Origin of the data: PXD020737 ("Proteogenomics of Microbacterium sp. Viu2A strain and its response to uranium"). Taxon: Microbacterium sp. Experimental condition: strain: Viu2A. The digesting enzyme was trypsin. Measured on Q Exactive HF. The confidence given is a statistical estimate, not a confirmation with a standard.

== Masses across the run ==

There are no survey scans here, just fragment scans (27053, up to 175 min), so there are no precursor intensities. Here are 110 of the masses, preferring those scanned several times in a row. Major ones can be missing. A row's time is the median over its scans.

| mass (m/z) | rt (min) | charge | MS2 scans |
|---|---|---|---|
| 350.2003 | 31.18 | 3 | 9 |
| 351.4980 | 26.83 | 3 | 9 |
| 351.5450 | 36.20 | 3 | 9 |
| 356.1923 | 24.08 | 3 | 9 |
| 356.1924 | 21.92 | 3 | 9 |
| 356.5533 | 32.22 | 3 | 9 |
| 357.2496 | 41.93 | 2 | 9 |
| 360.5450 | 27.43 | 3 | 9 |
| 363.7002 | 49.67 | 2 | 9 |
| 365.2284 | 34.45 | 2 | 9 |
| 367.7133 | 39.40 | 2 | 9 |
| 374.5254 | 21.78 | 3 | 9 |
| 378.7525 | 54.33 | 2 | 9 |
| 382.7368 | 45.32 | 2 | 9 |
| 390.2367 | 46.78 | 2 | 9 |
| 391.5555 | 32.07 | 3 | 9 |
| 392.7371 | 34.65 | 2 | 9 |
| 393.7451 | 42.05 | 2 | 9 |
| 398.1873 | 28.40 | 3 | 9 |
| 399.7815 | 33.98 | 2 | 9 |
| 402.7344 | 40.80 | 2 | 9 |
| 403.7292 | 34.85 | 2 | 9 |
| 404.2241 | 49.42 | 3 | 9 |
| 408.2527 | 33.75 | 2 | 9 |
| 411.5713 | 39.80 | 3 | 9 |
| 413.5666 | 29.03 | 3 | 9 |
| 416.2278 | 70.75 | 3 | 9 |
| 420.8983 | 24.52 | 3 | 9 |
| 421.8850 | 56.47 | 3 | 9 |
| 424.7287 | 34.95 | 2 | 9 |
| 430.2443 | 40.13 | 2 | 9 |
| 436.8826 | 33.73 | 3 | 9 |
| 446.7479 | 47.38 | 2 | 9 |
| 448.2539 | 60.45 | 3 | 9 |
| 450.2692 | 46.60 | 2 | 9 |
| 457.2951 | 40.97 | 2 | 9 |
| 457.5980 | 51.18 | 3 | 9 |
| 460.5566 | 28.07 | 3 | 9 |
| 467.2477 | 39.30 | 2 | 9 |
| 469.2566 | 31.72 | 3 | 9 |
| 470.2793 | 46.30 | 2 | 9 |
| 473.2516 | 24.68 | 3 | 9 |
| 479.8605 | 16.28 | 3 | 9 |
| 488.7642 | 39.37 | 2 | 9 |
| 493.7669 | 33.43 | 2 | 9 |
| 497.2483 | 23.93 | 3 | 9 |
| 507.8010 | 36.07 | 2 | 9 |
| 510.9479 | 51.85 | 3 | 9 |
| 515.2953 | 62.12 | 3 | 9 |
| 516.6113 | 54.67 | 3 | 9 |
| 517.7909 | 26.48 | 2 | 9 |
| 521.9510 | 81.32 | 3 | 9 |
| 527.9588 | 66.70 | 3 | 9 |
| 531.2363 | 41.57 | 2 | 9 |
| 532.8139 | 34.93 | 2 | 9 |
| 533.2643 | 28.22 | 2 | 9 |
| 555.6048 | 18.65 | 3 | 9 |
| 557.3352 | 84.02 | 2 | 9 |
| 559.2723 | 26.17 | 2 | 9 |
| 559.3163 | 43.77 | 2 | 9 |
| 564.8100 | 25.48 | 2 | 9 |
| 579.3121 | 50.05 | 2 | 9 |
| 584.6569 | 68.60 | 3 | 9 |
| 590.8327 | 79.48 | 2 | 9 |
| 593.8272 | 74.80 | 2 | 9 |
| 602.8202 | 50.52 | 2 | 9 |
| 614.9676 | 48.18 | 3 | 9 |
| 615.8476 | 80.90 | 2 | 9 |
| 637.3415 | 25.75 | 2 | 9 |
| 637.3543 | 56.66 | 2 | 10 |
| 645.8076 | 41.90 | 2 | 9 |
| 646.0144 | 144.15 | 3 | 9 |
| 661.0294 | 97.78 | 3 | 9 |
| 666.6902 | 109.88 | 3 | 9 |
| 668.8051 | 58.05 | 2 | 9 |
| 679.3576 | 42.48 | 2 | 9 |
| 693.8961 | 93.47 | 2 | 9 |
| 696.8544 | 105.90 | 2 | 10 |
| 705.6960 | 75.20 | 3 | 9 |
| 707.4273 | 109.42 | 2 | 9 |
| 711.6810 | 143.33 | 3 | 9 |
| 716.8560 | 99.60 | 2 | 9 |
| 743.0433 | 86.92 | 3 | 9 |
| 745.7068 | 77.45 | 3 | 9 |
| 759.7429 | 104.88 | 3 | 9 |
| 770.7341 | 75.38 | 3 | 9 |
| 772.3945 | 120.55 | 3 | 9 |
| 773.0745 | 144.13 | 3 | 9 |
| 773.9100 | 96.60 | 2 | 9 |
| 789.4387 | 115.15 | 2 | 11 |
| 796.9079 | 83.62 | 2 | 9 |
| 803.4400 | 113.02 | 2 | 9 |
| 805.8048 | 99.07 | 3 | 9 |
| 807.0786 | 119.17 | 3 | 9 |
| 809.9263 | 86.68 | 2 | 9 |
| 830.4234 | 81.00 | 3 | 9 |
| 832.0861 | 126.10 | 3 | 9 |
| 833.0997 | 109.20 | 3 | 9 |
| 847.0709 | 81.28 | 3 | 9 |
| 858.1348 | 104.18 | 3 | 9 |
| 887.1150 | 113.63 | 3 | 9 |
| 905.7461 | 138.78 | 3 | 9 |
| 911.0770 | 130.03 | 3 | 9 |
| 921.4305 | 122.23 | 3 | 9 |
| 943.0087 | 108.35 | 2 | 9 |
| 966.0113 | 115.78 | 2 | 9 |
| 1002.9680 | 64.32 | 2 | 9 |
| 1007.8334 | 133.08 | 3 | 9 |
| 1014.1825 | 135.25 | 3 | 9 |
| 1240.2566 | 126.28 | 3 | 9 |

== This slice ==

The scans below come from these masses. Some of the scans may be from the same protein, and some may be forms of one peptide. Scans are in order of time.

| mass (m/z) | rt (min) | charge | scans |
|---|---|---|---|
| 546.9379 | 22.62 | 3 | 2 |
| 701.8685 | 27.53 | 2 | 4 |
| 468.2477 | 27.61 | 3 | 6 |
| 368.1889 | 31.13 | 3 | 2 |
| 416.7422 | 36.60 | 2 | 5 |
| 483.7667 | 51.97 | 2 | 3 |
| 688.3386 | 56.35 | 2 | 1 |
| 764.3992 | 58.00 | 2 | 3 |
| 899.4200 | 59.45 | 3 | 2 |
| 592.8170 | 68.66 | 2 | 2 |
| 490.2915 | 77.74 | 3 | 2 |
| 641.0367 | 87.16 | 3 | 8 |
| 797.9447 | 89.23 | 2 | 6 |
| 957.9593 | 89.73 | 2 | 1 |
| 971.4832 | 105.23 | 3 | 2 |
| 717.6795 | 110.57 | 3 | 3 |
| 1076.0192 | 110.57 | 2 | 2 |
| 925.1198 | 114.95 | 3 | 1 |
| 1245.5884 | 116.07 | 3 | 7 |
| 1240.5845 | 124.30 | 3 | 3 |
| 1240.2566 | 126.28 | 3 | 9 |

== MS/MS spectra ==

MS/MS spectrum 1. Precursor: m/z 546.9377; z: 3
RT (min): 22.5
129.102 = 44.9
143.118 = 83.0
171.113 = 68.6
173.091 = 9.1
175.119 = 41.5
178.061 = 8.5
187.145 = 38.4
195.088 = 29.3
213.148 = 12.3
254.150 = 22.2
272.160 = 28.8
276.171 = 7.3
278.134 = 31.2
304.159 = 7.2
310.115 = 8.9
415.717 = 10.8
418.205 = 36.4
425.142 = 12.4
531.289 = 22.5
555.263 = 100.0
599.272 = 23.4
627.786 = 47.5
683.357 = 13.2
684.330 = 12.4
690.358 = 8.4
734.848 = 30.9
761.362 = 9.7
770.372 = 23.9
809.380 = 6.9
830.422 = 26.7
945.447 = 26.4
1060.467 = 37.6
Marked peaks:
- y4+, 555.26
- a2+, 143.12
- b2+, 171.11
- y10++, 627.79
- y1+, 175.12
- y8+, 1060.47
- y3+, 418.21
- y4++, 278.13
- y12++, 734.85
- int. GH, 195.09
- b3+, 272.16
- y6+, 830.42
- y7+, 945.45
- y13++, 770.37
- y9++, 599.27
- b3-H2O+, 254.15
- y5+, 683.36
- int. GHDD, 425.14
- y11++, 684.33
- y6++, 415.72
- y13-H2O++, 761.36
- int. AT, 173.09
- int. GHD, 310.12
- int. FK, 276.17
- y2+, 304.16
- b8+, 809.38
Match: VATLGHDDFKHNER (very high, 99%)
Protein: Isocitrate dehydrogenase [NADP] (MLI01_13220, A0A4Y4B897, Microbacterium maritypicum)

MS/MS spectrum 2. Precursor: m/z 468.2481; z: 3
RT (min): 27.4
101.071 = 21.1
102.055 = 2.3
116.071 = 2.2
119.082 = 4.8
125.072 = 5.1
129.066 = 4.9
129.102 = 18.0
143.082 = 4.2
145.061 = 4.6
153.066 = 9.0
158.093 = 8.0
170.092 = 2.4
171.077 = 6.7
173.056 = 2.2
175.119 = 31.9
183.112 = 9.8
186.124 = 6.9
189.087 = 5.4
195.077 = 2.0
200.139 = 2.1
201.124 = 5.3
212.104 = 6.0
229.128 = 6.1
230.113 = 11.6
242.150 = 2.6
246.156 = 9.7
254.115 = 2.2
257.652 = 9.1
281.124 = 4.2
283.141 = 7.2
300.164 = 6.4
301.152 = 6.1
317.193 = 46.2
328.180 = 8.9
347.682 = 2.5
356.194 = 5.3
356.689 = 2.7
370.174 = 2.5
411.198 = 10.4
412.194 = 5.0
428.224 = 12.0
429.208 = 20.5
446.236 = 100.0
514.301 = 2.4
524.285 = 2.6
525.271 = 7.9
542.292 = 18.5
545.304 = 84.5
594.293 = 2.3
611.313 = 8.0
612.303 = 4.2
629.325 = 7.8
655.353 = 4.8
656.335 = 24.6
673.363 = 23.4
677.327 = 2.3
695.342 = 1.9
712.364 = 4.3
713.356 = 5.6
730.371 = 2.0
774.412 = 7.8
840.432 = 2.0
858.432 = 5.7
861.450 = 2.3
Marked peaks:
- y4+, 446.24
- y5+, 545.30
- y3+, 317.19
- y1+, 175.12
- y6-NH3+, 656.34
- y6+, 673.36
- imm. Q, 101.07
- b4+, 429.21
- b5+, 542.29
- y4-H2O+, 428.22
- int. TQ, 230.11
- b4-H2O+, 411.20
- int. LS-H2O, 183.11
- y2+, 246.16
- y6-H2O++, 328.18
- b6-H2O+, 611.31
- y1-NH3+, 158.09
- b5-NH3+, 525.27
- y7+, 774.41
- b6+, 629.33
- b3-H2O+, 283.14
- int. GK, 186.12
- int. ST-H2O, 171.08
- y3-NH3+, 300.16
- y2-NH3+, 229.13
- b3+, 301.15
- int. TQ-H2O, 212.10
- b8+, 858.43
- int. ST, 189.09
- int. LS, 201.12
- y6-H2O+, 655.35
- a2+, 145.06
- b7-H2O+, 712.36
- b6-NH3+, 612.30
- int. AA, 143.08
- b7-H2O++, 356.69
- int. QL, 242.15
- b5-H2O+, 524.29
- a5+, 514.30
- y8+, 861.45
- imm. E, 102.06
- b2+, 173.06
- b7+, 730.37
Match: DGKQLSTQVEAAR (very high, 99%)
Protein: Sugar ABC transporter substrate-binding protein (xylF, A0A4Y4BA09, Microbacterium maritypicum)

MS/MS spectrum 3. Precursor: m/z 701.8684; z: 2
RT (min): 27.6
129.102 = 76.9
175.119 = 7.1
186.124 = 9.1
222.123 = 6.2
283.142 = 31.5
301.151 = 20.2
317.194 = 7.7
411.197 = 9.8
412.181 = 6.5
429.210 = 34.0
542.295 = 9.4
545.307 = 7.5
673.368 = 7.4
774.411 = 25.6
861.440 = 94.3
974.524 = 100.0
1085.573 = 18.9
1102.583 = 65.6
Same neutral mass as scan 2, at another charge and at about the same time. Recurring here: scan 2's b4+, b5+, y1+, y3+, y5+, y6+, y7+ and y8+.
Marked peaks:
- y9+, 974.52
- y8+, 861.44
- y10+, 1102.58
- b4+, 429.21
- b3-H2O+, 283.14
- y7+, 774.41
- b3+, 301.15
- y10-NH3+, 1085.57
- b4-H2O+, 411.20
- b5+, 542.30
- int. GK, 186.12
- y3+, 317.19
- y5+, 545.31
- y6+, 673.37
- y1+, 175.12
- b4-NH3+, 412.18
Match: DGKQLSTQVEAAR (very high, 99%)
Protein: Sugar ABC transporter substrate-binding protein (xylF, A0A4Y4BA09, Microbacterium maritypicum)

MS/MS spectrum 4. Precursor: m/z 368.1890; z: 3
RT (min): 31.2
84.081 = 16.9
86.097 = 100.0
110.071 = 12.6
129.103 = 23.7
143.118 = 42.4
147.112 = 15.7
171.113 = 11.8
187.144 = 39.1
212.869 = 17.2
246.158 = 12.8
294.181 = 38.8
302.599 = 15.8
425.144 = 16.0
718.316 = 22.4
Relative to scan 1, this peptide measures about 536.25 Da lighter. The peaks in common include scan 1's b2+. Shifted by that mass: that scan's y5+ to 147.11 (y1+ here), y6+ to 294.18 (y2+ here).
Marked peaks:
- imm. L/I, 86.10
- a2+, 143.12
- y2+, 294.18
- y1-H2O+, 129.10
- y6+, 718.32
- imm. K-NH3, 84.08
- int. GHDD, 425.14
- y1+, 147.11
- imm. H, 110.07
- b2+, 171.11
Match: VATLGHDDFK (high, 90%)
Protein: Isocitrate dehydrogenase [NADP] (MLI01_13220, A0A4Y4B897, Microbacterium maritypicum)

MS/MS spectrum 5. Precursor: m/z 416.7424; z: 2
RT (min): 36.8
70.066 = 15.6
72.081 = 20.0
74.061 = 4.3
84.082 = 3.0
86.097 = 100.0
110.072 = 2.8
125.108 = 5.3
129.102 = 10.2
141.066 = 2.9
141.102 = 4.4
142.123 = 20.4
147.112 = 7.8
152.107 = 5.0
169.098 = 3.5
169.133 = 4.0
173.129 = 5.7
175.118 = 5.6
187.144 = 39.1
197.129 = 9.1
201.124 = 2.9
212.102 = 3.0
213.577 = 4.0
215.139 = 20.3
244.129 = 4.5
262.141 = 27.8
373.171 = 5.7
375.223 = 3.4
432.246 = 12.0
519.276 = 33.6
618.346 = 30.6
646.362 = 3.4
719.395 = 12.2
Marked peaks:
- imm. L/I, 86.10
- a2+, 187.14
- y5+, 519.28
- y6+, 618.35
- y2+, 262.14
- b2+, 215.14
- imm. V, 72.08
- y7+, 719.40
- y4+, 432.25
- y1-H2O+, 129.10
- b2-H2O+, 197.13
- y1+, 147.11
- int. SGID, 373.17
- int. TV-CO, 173.13
- y2-H2O+, 244.13
- imm. T, 74.06
- y3+, 375.22
- imm. K-NH3, 84.08
- int. TV, 201.12
Match: LTVSGIDK (very high, 99%)
Protein: Large ribosomal subunit protein uL6 (rplF, A0AAD3X3L4, Microbacterium maritypicum)

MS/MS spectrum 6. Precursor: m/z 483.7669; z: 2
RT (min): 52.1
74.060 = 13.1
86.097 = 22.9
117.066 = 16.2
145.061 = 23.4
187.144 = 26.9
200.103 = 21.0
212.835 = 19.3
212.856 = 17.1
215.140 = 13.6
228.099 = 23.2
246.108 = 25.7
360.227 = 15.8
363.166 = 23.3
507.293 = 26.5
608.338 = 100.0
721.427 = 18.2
Marked peaks:
- y5+, 608.34
- int. TL-CO, 187.14
- y4+, 507.29
- b3+, 246.11
- b2+, 145.06
- int. TFN, 363.17
- b3-H2O+, 228.10
- imm. L/I, 86.10
- y6+, 721.43
- a2+, 117.07
- y3+, 360.23
- int. TL, 215.14
- imm. T, 74.06
Match: SGTLTFNVK (very high, 99%)
Protein: EfeM/EfeO family lipoprotein (NMQ05_10435, A0ACD4B1M9, Microbacterium maritypicum)

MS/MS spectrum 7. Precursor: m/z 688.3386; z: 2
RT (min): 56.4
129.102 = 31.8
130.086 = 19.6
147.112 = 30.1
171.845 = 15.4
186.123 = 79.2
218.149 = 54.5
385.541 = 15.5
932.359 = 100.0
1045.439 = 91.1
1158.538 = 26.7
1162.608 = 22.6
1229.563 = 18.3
Marked peaks:
- b8+, 932.36
- b9+, 1045.44
- y2+, 218.15
- y1-H2O+, 129.10
- y1+, 147.11
- y1-NH3+, 130.09
- b11+, 1229.56
Match: DSREDVDDILAK (high, 90%)
Protein: Glyoxalase (MLI01_22550, A0A4Y4BAB7, Microbacterium maritypicum)

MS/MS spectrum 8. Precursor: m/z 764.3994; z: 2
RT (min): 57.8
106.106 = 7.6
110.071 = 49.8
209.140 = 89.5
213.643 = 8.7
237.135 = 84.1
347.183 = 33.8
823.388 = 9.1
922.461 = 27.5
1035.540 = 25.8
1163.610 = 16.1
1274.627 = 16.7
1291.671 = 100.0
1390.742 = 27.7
Marked peaks:
- y10+, 1291.67
- a2+, 209.14
- b2+, 237.14
- imm. H, 110.07
- b3-H2O+, 347.18
- y11+, 1390.74
- y7+, 922.46
- y8+, 1035.54
- y10-NH3+, 1274.63
- y9+, 1163.61
- y6+, 823.39
Match: HVQQLVEENYLR (moderate, 80%) or HVQQLVQEDYLR (very low, 10%)
Protein: Isocitrate dehydrogenase [NADP] (MLI01_13220, A0A4Y4B897, Microbacterium maritypicum), if the peptide is right

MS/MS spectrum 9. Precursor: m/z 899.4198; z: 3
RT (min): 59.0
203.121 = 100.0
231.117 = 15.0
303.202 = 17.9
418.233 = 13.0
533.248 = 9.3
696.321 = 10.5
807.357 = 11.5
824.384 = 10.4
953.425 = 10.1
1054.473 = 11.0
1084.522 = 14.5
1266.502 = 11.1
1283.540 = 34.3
Marked peaks:
- a2+, 203.12
- y11+, 1283.54
- y3+, 303.20
- b2+, 231.12
- y4+, 418.23
- y7-NH3+, 807.36
- y11-NH3+, 1266.50
- y9+, 1054.47
- y6+, 696.32
- y7+, 824.38
- y8+, 953.43
- y5+, 533.25
Match: MVGQLQKGEEVDVNDTEQYDN(+0.98)GVK (high, 90%)
Protein: Sugar ABC transporter substrate-binding protein (xylF, A0A4Y4BA09, Microbacterium maritypicum)

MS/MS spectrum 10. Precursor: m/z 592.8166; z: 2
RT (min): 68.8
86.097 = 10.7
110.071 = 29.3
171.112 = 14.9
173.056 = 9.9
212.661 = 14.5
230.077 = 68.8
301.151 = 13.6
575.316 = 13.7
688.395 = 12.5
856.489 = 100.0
Marked peaks:
- y8+, 856.49
- b3+, 230.08
- y5+, 575.32
- y6+, 688.40
- imm. L/I, 86.10
- b2+, 173.06
Match: DGGVPALAEVTR (high, 90%)
Protein: Tryptophan synthase alpha chain (trpA, A0AAJ5VEB7, Microbacterium maritypicum)

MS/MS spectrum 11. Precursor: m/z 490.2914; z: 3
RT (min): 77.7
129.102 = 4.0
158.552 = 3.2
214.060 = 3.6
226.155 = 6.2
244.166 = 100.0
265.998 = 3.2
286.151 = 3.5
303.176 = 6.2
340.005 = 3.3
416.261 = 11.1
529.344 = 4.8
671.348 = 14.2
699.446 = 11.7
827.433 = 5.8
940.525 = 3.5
Marked peaks:
- b6+, 671.35
- y7+, 699.45
- y4+, 416.26
- y3+, 303.18
- b8+, 827.43
- y5+, 529.34
- y3-NH3+, 286.15
- b9+, 940.53
Match: RLTGNEVGLLLGAR (high, 90%)
Protein: Phospho-sugar mutase (NMQ05_06335, A0ACD4B9X1, Microbacterium maritypicum)

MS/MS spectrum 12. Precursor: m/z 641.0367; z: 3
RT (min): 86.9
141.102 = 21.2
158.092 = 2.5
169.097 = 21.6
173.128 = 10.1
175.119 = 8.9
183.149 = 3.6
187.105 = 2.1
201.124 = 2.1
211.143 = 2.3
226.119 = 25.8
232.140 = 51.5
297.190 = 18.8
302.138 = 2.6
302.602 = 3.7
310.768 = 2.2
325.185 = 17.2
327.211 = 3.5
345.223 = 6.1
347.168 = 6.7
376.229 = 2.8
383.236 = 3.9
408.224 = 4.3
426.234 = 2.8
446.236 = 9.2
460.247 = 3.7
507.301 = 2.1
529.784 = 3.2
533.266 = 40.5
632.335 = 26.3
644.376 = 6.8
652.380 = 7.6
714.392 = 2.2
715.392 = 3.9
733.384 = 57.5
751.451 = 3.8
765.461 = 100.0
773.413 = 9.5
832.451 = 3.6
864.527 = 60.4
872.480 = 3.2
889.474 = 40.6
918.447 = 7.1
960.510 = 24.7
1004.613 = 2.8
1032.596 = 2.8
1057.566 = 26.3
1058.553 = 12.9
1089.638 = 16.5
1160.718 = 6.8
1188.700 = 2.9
Marked peaks:
- b7+, 765.46
- b8+, 864.53
- y7+, 733.38
- y2+, 232.14
- y9+, 889.47
- y5+, 533.27
- y11+, 1057.57
- y6+, 632.34
- int. PAG, 226.12
- y10+, 960.51
- int. PA, 169.10
- int. PA-CO, 141.10
- int. VPAG, 325.19
- b11+, 1089.64
- int. VT-CO, 173.13
- y4+, 446.24
- y1+, 175.12
- a12+, 1160.72
- y3+, 347.17
- b7++, 383.24
- int. LP-CO, 183.15
- y8+, 832.45
- b3+, 327.21
- b12+, 1188.70
- int. PAGVT, 426.23
- y1-NH3+, 158.09
- int. LP, 211.14
- int. VT, 201.12
Match: IGRLPIDVPAGVTVSVDGR (very high, 99%)
Protein: Large ribosomal subunit protein uL6 (rplF, A0AAD3X3L4, Microbacterium maritypicum)

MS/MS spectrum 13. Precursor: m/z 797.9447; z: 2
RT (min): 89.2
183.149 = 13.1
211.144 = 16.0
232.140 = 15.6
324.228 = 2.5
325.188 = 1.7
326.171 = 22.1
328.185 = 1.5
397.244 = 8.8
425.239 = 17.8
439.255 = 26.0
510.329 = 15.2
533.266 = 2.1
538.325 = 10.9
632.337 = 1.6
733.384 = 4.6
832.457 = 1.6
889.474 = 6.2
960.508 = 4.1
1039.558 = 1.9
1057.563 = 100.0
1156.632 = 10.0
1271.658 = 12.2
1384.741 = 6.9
Against scan 12, the neutral mass is about 326.21 Da lighter. The peaks in common include scan 12's y2+, y5+, y6+, y7+, y8+, y9+, y10+ and y11+. Shifted by that mass: scan 12's b7+ to 439.26 (b4+ here), b8+ to 538.33 (b5+ here).
Marked peaks:
- y11+, 1057.56
- b4+, 439.26
- int. PID, 326.17
- int. PIDV, 425.24
- b2+, 211.14
- y2+, 232.14
- a5+, 510.33
- a2+, 183.15
- y13+, 1271.66
- b5+, 538.33
- y12+, 1156.63
- y14+, 1384.74
- y9+, 889.47
- y7+, 733.38
- y10+, 960.51
- b3+, 324.23
- y5+, 533.27
- y11-H2O+, 1039.56
- int. VPAG, 325.19
- y8+, 832.46
- y6+, 632.34
- int. IDV, 328.19
Match: LPIDVPAGVTVSVDGR (very high, 99%)
Protein: Large ribosomal subunit protein uL6 (rplF, A0AAD3X3L4, Microbacterium maritypicum)

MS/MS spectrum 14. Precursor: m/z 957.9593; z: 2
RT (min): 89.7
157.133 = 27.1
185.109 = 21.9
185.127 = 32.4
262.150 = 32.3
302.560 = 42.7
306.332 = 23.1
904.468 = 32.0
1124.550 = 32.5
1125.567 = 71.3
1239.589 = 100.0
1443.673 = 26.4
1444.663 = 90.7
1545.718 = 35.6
Marked peaks:
- y11+, 1239.59
- y10+, 1124.55
- b2+, 185.13
- y2+, 262.15
- y8+, 904.47
- a2+, 157.13
- y13+, 1443.67
Match: ALGETGFDGYTALEVESR (high, 90%)
Protein: Alanine--tRNA ligase (alaS, A0A4Y4BA70, Microbacterium maritypicum)

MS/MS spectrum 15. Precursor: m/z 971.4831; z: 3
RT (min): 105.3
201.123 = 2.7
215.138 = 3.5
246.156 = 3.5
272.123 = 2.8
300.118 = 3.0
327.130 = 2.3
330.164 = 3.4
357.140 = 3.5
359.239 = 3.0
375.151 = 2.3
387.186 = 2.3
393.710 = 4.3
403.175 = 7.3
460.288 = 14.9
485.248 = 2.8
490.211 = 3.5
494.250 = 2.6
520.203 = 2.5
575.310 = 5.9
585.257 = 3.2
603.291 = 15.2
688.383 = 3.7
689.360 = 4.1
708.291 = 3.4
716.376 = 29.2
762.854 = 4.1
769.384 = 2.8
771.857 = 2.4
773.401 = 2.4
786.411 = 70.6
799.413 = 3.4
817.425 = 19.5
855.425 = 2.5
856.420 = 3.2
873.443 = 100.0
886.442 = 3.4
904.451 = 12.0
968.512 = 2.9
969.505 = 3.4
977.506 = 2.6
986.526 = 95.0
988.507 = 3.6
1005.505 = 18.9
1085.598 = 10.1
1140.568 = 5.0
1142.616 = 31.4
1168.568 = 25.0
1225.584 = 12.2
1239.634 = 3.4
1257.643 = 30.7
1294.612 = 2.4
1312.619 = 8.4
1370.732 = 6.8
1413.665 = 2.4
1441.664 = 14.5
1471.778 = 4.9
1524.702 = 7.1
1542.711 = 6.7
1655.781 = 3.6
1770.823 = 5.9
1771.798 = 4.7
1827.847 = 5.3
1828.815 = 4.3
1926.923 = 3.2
Marked peaks:
- y8+, 873.44
- y9+, 986.53
- y7+, 786.41
- y11+, 1142.62
- y12+, 1257.64
- b6+, 716.38
- b10+, 1168.57
- b7+, 817.43
- b9+, 1005.51
- b5+, 603.29
- y4+, 460.29
- b13+, 1441.66
- b11+, 1225.58
- b8+, 904.45
- y10+, 1085.60
- b12+, 1312.62
- b3+, 403.18
- b14-H2O+, 1524.70
- y13+, 1370.73
- b14+, 1542.71
- y5+, 575.31
- b16+, 1770.82
- b17+, 1827.85
- a10+, 1140.57
- y14+, 1471.78
- y7++, 393.71
- y6+, 689.36
- b14-H2O++, 762.85
- a6+, 688.38
- b15+, 1655.78
- b4+, 490.21
- y2+, 246.16
- int. LT, 215.14
- int. TLD, 330.16
- y9-NH3+, 969.51
- b7-H2O+, 799.41
- y12-H2O+, 1239.63
- b8-H2O+, 886.44
- y8-NH3+, 856.42
- b18+, 1926.92
- y3+, 359.24
- y9-H2O+, 968.51
- int. DGV, 272.12
- y7-NH3+, 769.38
- int. SI, 201.12
- b9-H2O++, 494.25
- a9+, 977.51
- y8-H2O+, 855.43
- b14++, 771.86
- b12-H2O+, 1294.61
- a13+, 1413.67
- int. TLDG, 387.19
- int. PND, 327.13
- int. GSET, 375.15
Match: RMDSILTSTYGSETLDGVLSPNDTLAR (very high, 99%)
Protein: Sugar ABC transporter substrate-binding protein (xylF, A0A4Y4BA09, Microbacterium maritypicum)

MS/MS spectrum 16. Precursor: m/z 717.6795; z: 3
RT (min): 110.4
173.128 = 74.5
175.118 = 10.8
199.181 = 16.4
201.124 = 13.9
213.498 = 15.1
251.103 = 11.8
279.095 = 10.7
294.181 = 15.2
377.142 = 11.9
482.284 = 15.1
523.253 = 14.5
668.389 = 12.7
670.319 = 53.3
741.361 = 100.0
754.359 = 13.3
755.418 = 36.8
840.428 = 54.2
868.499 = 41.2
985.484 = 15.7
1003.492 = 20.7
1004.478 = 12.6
Marked peaks:
- y6+, 741.36
- y7+, 840.43
- y5+, 670.32
- y8+, 1003.49
- a2+, 199.18
- b9+, 985.48
- y2+, 294.18
- y4+, 523.25
- b7-NH3+, 754.36
Match: LIENTEAVDYYVAFDNFK (high, 90%)
Protein: Sugar ABC transporter substrate-binding protein (xylF, A0A4Y4BA09, Microbacterium maritypicum)
Probably co-isolated: SIQGYLGDGYEVLSSVGHIR, 3+, precursor 717.37. Ions: y1+ 175.12, b2+ 201.12, y4+ 482.28, y6+ 668.39, y7+ 755.42, y8+ 868.50

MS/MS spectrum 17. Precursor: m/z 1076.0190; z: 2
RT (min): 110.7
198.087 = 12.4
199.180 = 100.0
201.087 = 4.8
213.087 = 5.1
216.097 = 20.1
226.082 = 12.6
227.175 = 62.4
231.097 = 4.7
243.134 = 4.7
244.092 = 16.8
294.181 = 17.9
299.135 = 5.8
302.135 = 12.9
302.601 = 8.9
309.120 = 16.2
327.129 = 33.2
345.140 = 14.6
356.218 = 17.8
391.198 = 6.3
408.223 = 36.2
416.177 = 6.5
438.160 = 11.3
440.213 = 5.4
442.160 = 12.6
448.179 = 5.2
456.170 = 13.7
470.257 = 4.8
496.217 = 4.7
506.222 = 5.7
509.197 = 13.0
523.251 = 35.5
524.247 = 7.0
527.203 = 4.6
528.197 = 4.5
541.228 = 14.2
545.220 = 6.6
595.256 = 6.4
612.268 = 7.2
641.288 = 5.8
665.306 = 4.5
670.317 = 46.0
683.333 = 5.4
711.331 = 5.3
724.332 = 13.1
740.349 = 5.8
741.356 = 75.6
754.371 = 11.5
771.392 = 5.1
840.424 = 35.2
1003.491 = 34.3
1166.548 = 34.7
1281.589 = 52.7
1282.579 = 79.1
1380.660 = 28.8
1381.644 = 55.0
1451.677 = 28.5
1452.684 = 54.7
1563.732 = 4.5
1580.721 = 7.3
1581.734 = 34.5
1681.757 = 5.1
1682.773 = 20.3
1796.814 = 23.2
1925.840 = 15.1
The same neutral mass as scan 16, at another charge and at about the same time. Recurring here: scan 16's y2+, y4+, y5+, y6+, y7+ and y8+.
Marked peaks:
- a2+, 199.18
- y6+, 741.36
- b2+, 227.18
- y10+, 1281.59
- y5+, 670.32
- y3+, 408.22
- y4+, 523.25
- y7+, 840.42
- y9+, 1166.55
- y8+, 1003.49
- int. ENT-H2O, 327.13
- y11+, 1380.66
- y12+, 1451.68
- int. NT, 216.10
- y2+, 294.18
- b3+, 356.22
- int. EN, 244.09
- int. ENT, 345.14
- int. VDYY, 541.23
- y6-NH3+, 724.33
- int. TEA, 302.14
- int. DYY, 442.16
- int. EN-H2O, 226.08
- int. NT-H2O, 198.09
- b7-NH3+, 754.37
- y13+, 1580.72
- int. NTEA, 416.18
- y3-NH3+, 391.20
- y10++, 641.29
- y4-NH3+, 506.22
- b6-NH3+, 683.33
- int. AFDN, 448.18
- y14+, 1681.76
- int. TE-H2O, 213.09
- b7+, 771.39
- int. EA, 201.09
- b4+, 470.26
- int. IE, 243.13
- int. TE, 231.10
Match: LIENTEAVDYYVAFDNFK (very high, 99%)
Protein: Sugar ABC transporter substrate-binding protein (xylF, A0A4Y4BA09, Microbacterium maritypicum)

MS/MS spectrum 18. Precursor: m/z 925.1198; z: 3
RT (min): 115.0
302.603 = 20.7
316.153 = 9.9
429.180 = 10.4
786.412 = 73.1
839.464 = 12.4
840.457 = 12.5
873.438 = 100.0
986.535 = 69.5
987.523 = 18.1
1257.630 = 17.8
Marked peaks:
- y8+, 873.44
- y7+, 786.41
- y9+, 986.54
- y12+, 1257.63
Match: M(+15.99)DSILTSTYGSETLDGVLSPNDTLAR via the M+1 peak (low, 60%)
Protein: Sugar ABC transporter substrate-binding protein (xylF, A0A4Y4BA09, Microbacterium maritypicum), if the peptide is right

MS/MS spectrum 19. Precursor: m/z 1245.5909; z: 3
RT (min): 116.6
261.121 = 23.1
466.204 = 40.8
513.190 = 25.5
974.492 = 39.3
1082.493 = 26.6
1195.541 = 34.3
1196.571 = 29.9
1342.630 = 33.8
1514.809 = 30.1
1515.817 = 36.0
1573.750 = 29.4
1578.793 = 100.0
Marked peaks:
- y14+, 1578.79
- b5+, 466.20
- y9+, 974.49
- b12+, 1342.63
- b15+, 1573.75
- b10+, 1082.49
- int. PDDAN, 513.19
- int. PY, 261.12
Match: AGHEAPYNIELFSGSPDDANAPVFFNGAM(+15.99)DVLQPK (low, 60%)
Protein: Sugar ABC transporter substrate-binding protein (xylF, A0A4Y4BA09, Microbacterium maritypicum), if the peptide is right

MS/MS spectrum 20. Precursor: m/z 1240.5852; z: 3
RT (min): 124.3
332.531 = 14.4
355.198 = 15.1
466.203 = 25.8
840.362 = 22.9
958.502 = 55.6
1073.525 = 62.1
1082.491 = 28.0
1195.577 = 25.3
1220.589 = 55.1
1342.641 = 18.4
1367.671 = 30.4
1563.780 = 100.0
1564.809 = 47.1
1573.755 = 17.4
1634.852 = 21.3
Marked peaks:
- y14+, 1563.78
- y10+, 1073.53
- y9+, 958.50
- y11+, 1220.59
- y12+, 1367.67
- b10+, 1082.49
- b5+, 466.20
- b11+, 1195.58
- b8+, 840.36
- y15+, 1634.85
- b12+, 1342.64
- b15+, 1573.76
- y3-NH3+, 355.20
Match: AGHEAPYNIELFSGSPDDANAPVFFN(+0.98)GAMDVLQPK (high, 90%)
Protein: Sugar ABC transporter substrate-binding protein (xylF, A0A4Y4BA09, Microbacterium maritypicum)

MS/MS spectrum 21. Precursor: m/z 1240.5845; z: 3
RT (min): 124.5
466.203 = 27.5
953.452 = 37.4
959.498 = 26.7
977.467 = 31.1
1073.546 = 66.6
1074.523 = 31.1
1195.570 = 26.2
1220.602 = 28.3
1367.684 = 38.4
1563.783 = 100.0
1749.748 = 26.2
Marked peaks:
- y14+, 1563.78
- y10+, 1073.55
- y12+, 1367.68
- b9+, 953.45
- y11+, 1220.60
- b5+, 466.20
- b11+, 1195.57
Match: AGHEAPYNIELFSGSPDDANAPVFFN(+0.98)GAMDVLQPK (very low, 35%) or AGHEAPYNIELFSGSPDDANAPVFFNGAMDVLQ(+0.98)PK (very low, 25%)
Protein: Sugar ABC transporter substrate-binding protein (xylF, A0A4Y4BA09, Microbacterium maritypicum), if the peptide is right

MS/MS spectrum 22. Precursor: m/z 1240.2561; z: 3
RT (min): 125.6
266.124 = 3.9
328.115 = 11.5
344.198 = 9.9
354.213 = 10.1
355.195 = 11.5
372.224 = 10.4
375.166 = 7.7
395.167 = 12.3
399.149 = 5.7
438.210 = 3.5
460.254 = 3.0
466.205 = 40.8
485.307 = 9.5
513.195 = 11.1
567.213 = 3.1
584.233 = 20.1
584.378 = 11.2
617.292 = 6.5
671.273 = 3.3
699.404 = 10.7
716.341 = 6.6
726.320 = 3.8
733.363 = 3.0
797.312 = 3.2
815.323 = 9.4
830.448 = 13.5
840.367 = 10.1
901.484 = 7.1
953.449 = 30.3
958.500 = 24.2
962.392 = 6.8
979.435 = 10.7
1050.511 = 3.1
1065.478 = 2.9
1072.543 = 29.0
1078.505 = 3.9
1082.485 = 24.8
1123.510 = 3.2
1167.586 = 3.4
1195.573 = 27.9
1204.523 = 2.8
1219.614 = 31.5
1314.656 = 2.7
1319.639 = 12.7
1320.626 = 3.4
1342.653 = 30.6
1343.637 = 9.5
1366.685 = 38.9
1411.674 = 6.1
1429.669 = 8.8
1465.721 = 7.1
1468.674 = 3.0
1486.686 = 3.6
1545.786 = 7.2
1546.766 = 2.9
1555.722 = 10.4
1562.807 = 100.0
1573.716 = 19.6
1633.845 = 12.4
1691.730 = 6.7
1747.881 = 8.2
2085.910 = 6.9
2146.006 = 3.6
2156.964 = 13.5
Relative to scan 20, the neutral mass is about 0.99 Da lighter. Shared peaks include that scan's b5+, b8+, b10+, b11+, b12+ and y9+. Shifted by that mass: scan 20's y10+ to 1072.54, y11+ to 1219.61, y12+ to 1366.69, y14+ to 1562.81, y15+ to 1633.85.
Marked peaks:
- y14+, 1562.81
- b5+, 466.21
- y12+, 1366.69
- y11+, 1219.61
- b12+, 1342.65
- b9+, 953.45
- y10+, 1072.54
- b11+, 1195.57
- b10+, 1082.49
- y9+, 958.50
- int. PDDANA, 584.23
- b15+, 1573.72
- y7+, 830.45
- b21+, 2156.96
- y15+, 1633.85
- b4+, 395.17
- int. PDD, 328.12
- y3-NH3+, 355.20
- y5+, 584.38
- int. PDDAN, 513.20
- y6+, 699.40
- b15-H2O+, 1555.72
- y3+, 372.22
- y3-H2O+, 354.21
- b8+, 840.37
- int. PVF, 344.20
- y4+, 485.31
- b13+, 1429.67
- y16+, 1747.88
- int. PYN, 375.17
- y14-NH3+, 1545.79
- y8+, 901.48
- b20+, 2085.91
- int. PYNIE, 617.29
- b13-H2O+, 1411.67
- int. PDDA, 399.15
- b3+, 266.12
- b7+, 726.32
- y20+, 2146.01
- b14+, 1486.69
- a5+, 438.21
- a11+, 1167.59
- b14-H2O+, 1468.67
- b10-NH3+, 1065.48
- a12+, 1314.66
Match: AGHEAPYNIELFSGSPDDANAPVFFNGAMDVLQPK (very high, 99%)
Protein: Sugar ABC transporter substrate-binding protein (xylF, A0A4Y4BA09, Microbacterium maritypicum)

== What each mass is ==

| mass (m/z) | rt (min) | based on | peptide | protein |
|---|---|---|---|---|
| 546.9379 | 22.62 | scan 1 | VATLGHDDFKHNER | Isocitrate dehydrogenase [NADP] (A0A4Y4B897) |
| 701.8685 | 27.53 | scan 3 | DGKQLSTQVEAAR | xylF |
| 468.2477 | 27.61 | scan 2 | DGKQLSTQVEAAR | xylF |
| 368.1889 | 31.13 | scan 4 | VATLGHDDFK | Isocitrate dehydrogenase [NADP] (A0A4Y4B897) |
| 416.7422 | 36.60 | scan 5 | LTVSGIDK | rplF |
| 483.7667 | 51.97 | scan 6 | SGTLTFNVK | EfeM/EfeO family lipoprotein (A0ACD4B1M9) |
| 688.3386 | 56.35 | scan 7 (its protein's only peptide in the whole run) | DSREDVDDILAK | Glyoxalase (A0A4Y4BAB7) (rests on one peptide) |
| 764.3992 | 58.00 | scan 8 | HVQQLVEENYLR (uncertain) | Isocitrate dehydrogenase [NADP] (A0A4Y4B897), if the peptide is right |
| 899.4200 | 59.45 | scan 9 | MVGQLQKGEEVDVNDTEQYDN(+0.98)GVK | xylF |
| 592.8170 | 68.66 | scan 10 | DGGVPALAEVTR | trpA |
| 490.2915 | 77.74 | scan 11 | RLTGNEVGLLLGAR | Phospho-sugar mutase (A0ACD4B9X1) |
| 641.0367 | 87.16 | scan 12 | IGRLPIDVPAGVTVSVDGR | rplF |
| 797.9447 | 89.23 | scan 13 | LPIDVPAGVTVSVDGR | rplF |
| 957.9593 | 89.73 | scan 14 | ALGETGFDGYTALEVESR | alaS |
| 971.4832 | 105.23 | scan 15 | RMDSILTSTYGSETLDGVLSPNDTLAR | xylF |
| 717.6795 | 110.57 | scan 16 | LIENTEAVDYYVAFDNFK | xylF |
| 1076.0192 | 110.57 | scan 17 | LIENTEAVDYYVAFDNFK | xylF |
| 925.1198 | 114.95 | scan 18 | M(+15.99)DSILTSTYGSETLDGVLSPNDTLAR via the M+1 peak (uncertain) | xylF, if the peptide is right |
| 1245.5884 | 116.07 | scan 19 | AGHEAPYNIELFSGSPDDANAPVFFNGAM(+15.99)DVLQPK (uncertain) | xylF, if the peptide is right |
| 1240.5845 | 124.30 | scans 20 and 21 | AGHEAPYNIELFSGSPDDANAPVFFN(+0.98)GAMDVLQPK | xylF |
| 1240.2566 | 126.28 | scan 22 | AGHEAPYNIELFSGSPDDANAPVFFNGAMDVLQPK | xylF |

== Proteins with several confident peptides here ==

- Scans 1 and 4: 2 peptides of Isocitrate dehydrogenase [NADP] (MLI01_13220, A0A4Y4B897, Microbacterium maritypicum). These scans cover residues 173-186 of its 739 residues. Scan 8 may belong here too.
- Scans 2, 3, 9, 15, 16, 17, 20 and 22: 5 peptides of Sugar ABC transporter substrate-binding protein (xylF, A0A4Y4BA09, Microbacterium maritypicum). These scans cover residues 112-124, 136-153, 170-204, 235-261 and 313-336 of its 371 residues. Scans 18, 19 and 21 may belong here too.
- Scans 5, 12 and 13: 3 peptides of Large ribosomal subunit protein uL6 (rplF, A0AAD3X3L4, Microbacterium maritypicum). These scans cover residues 4-22 and 131-138 of its 178 residues.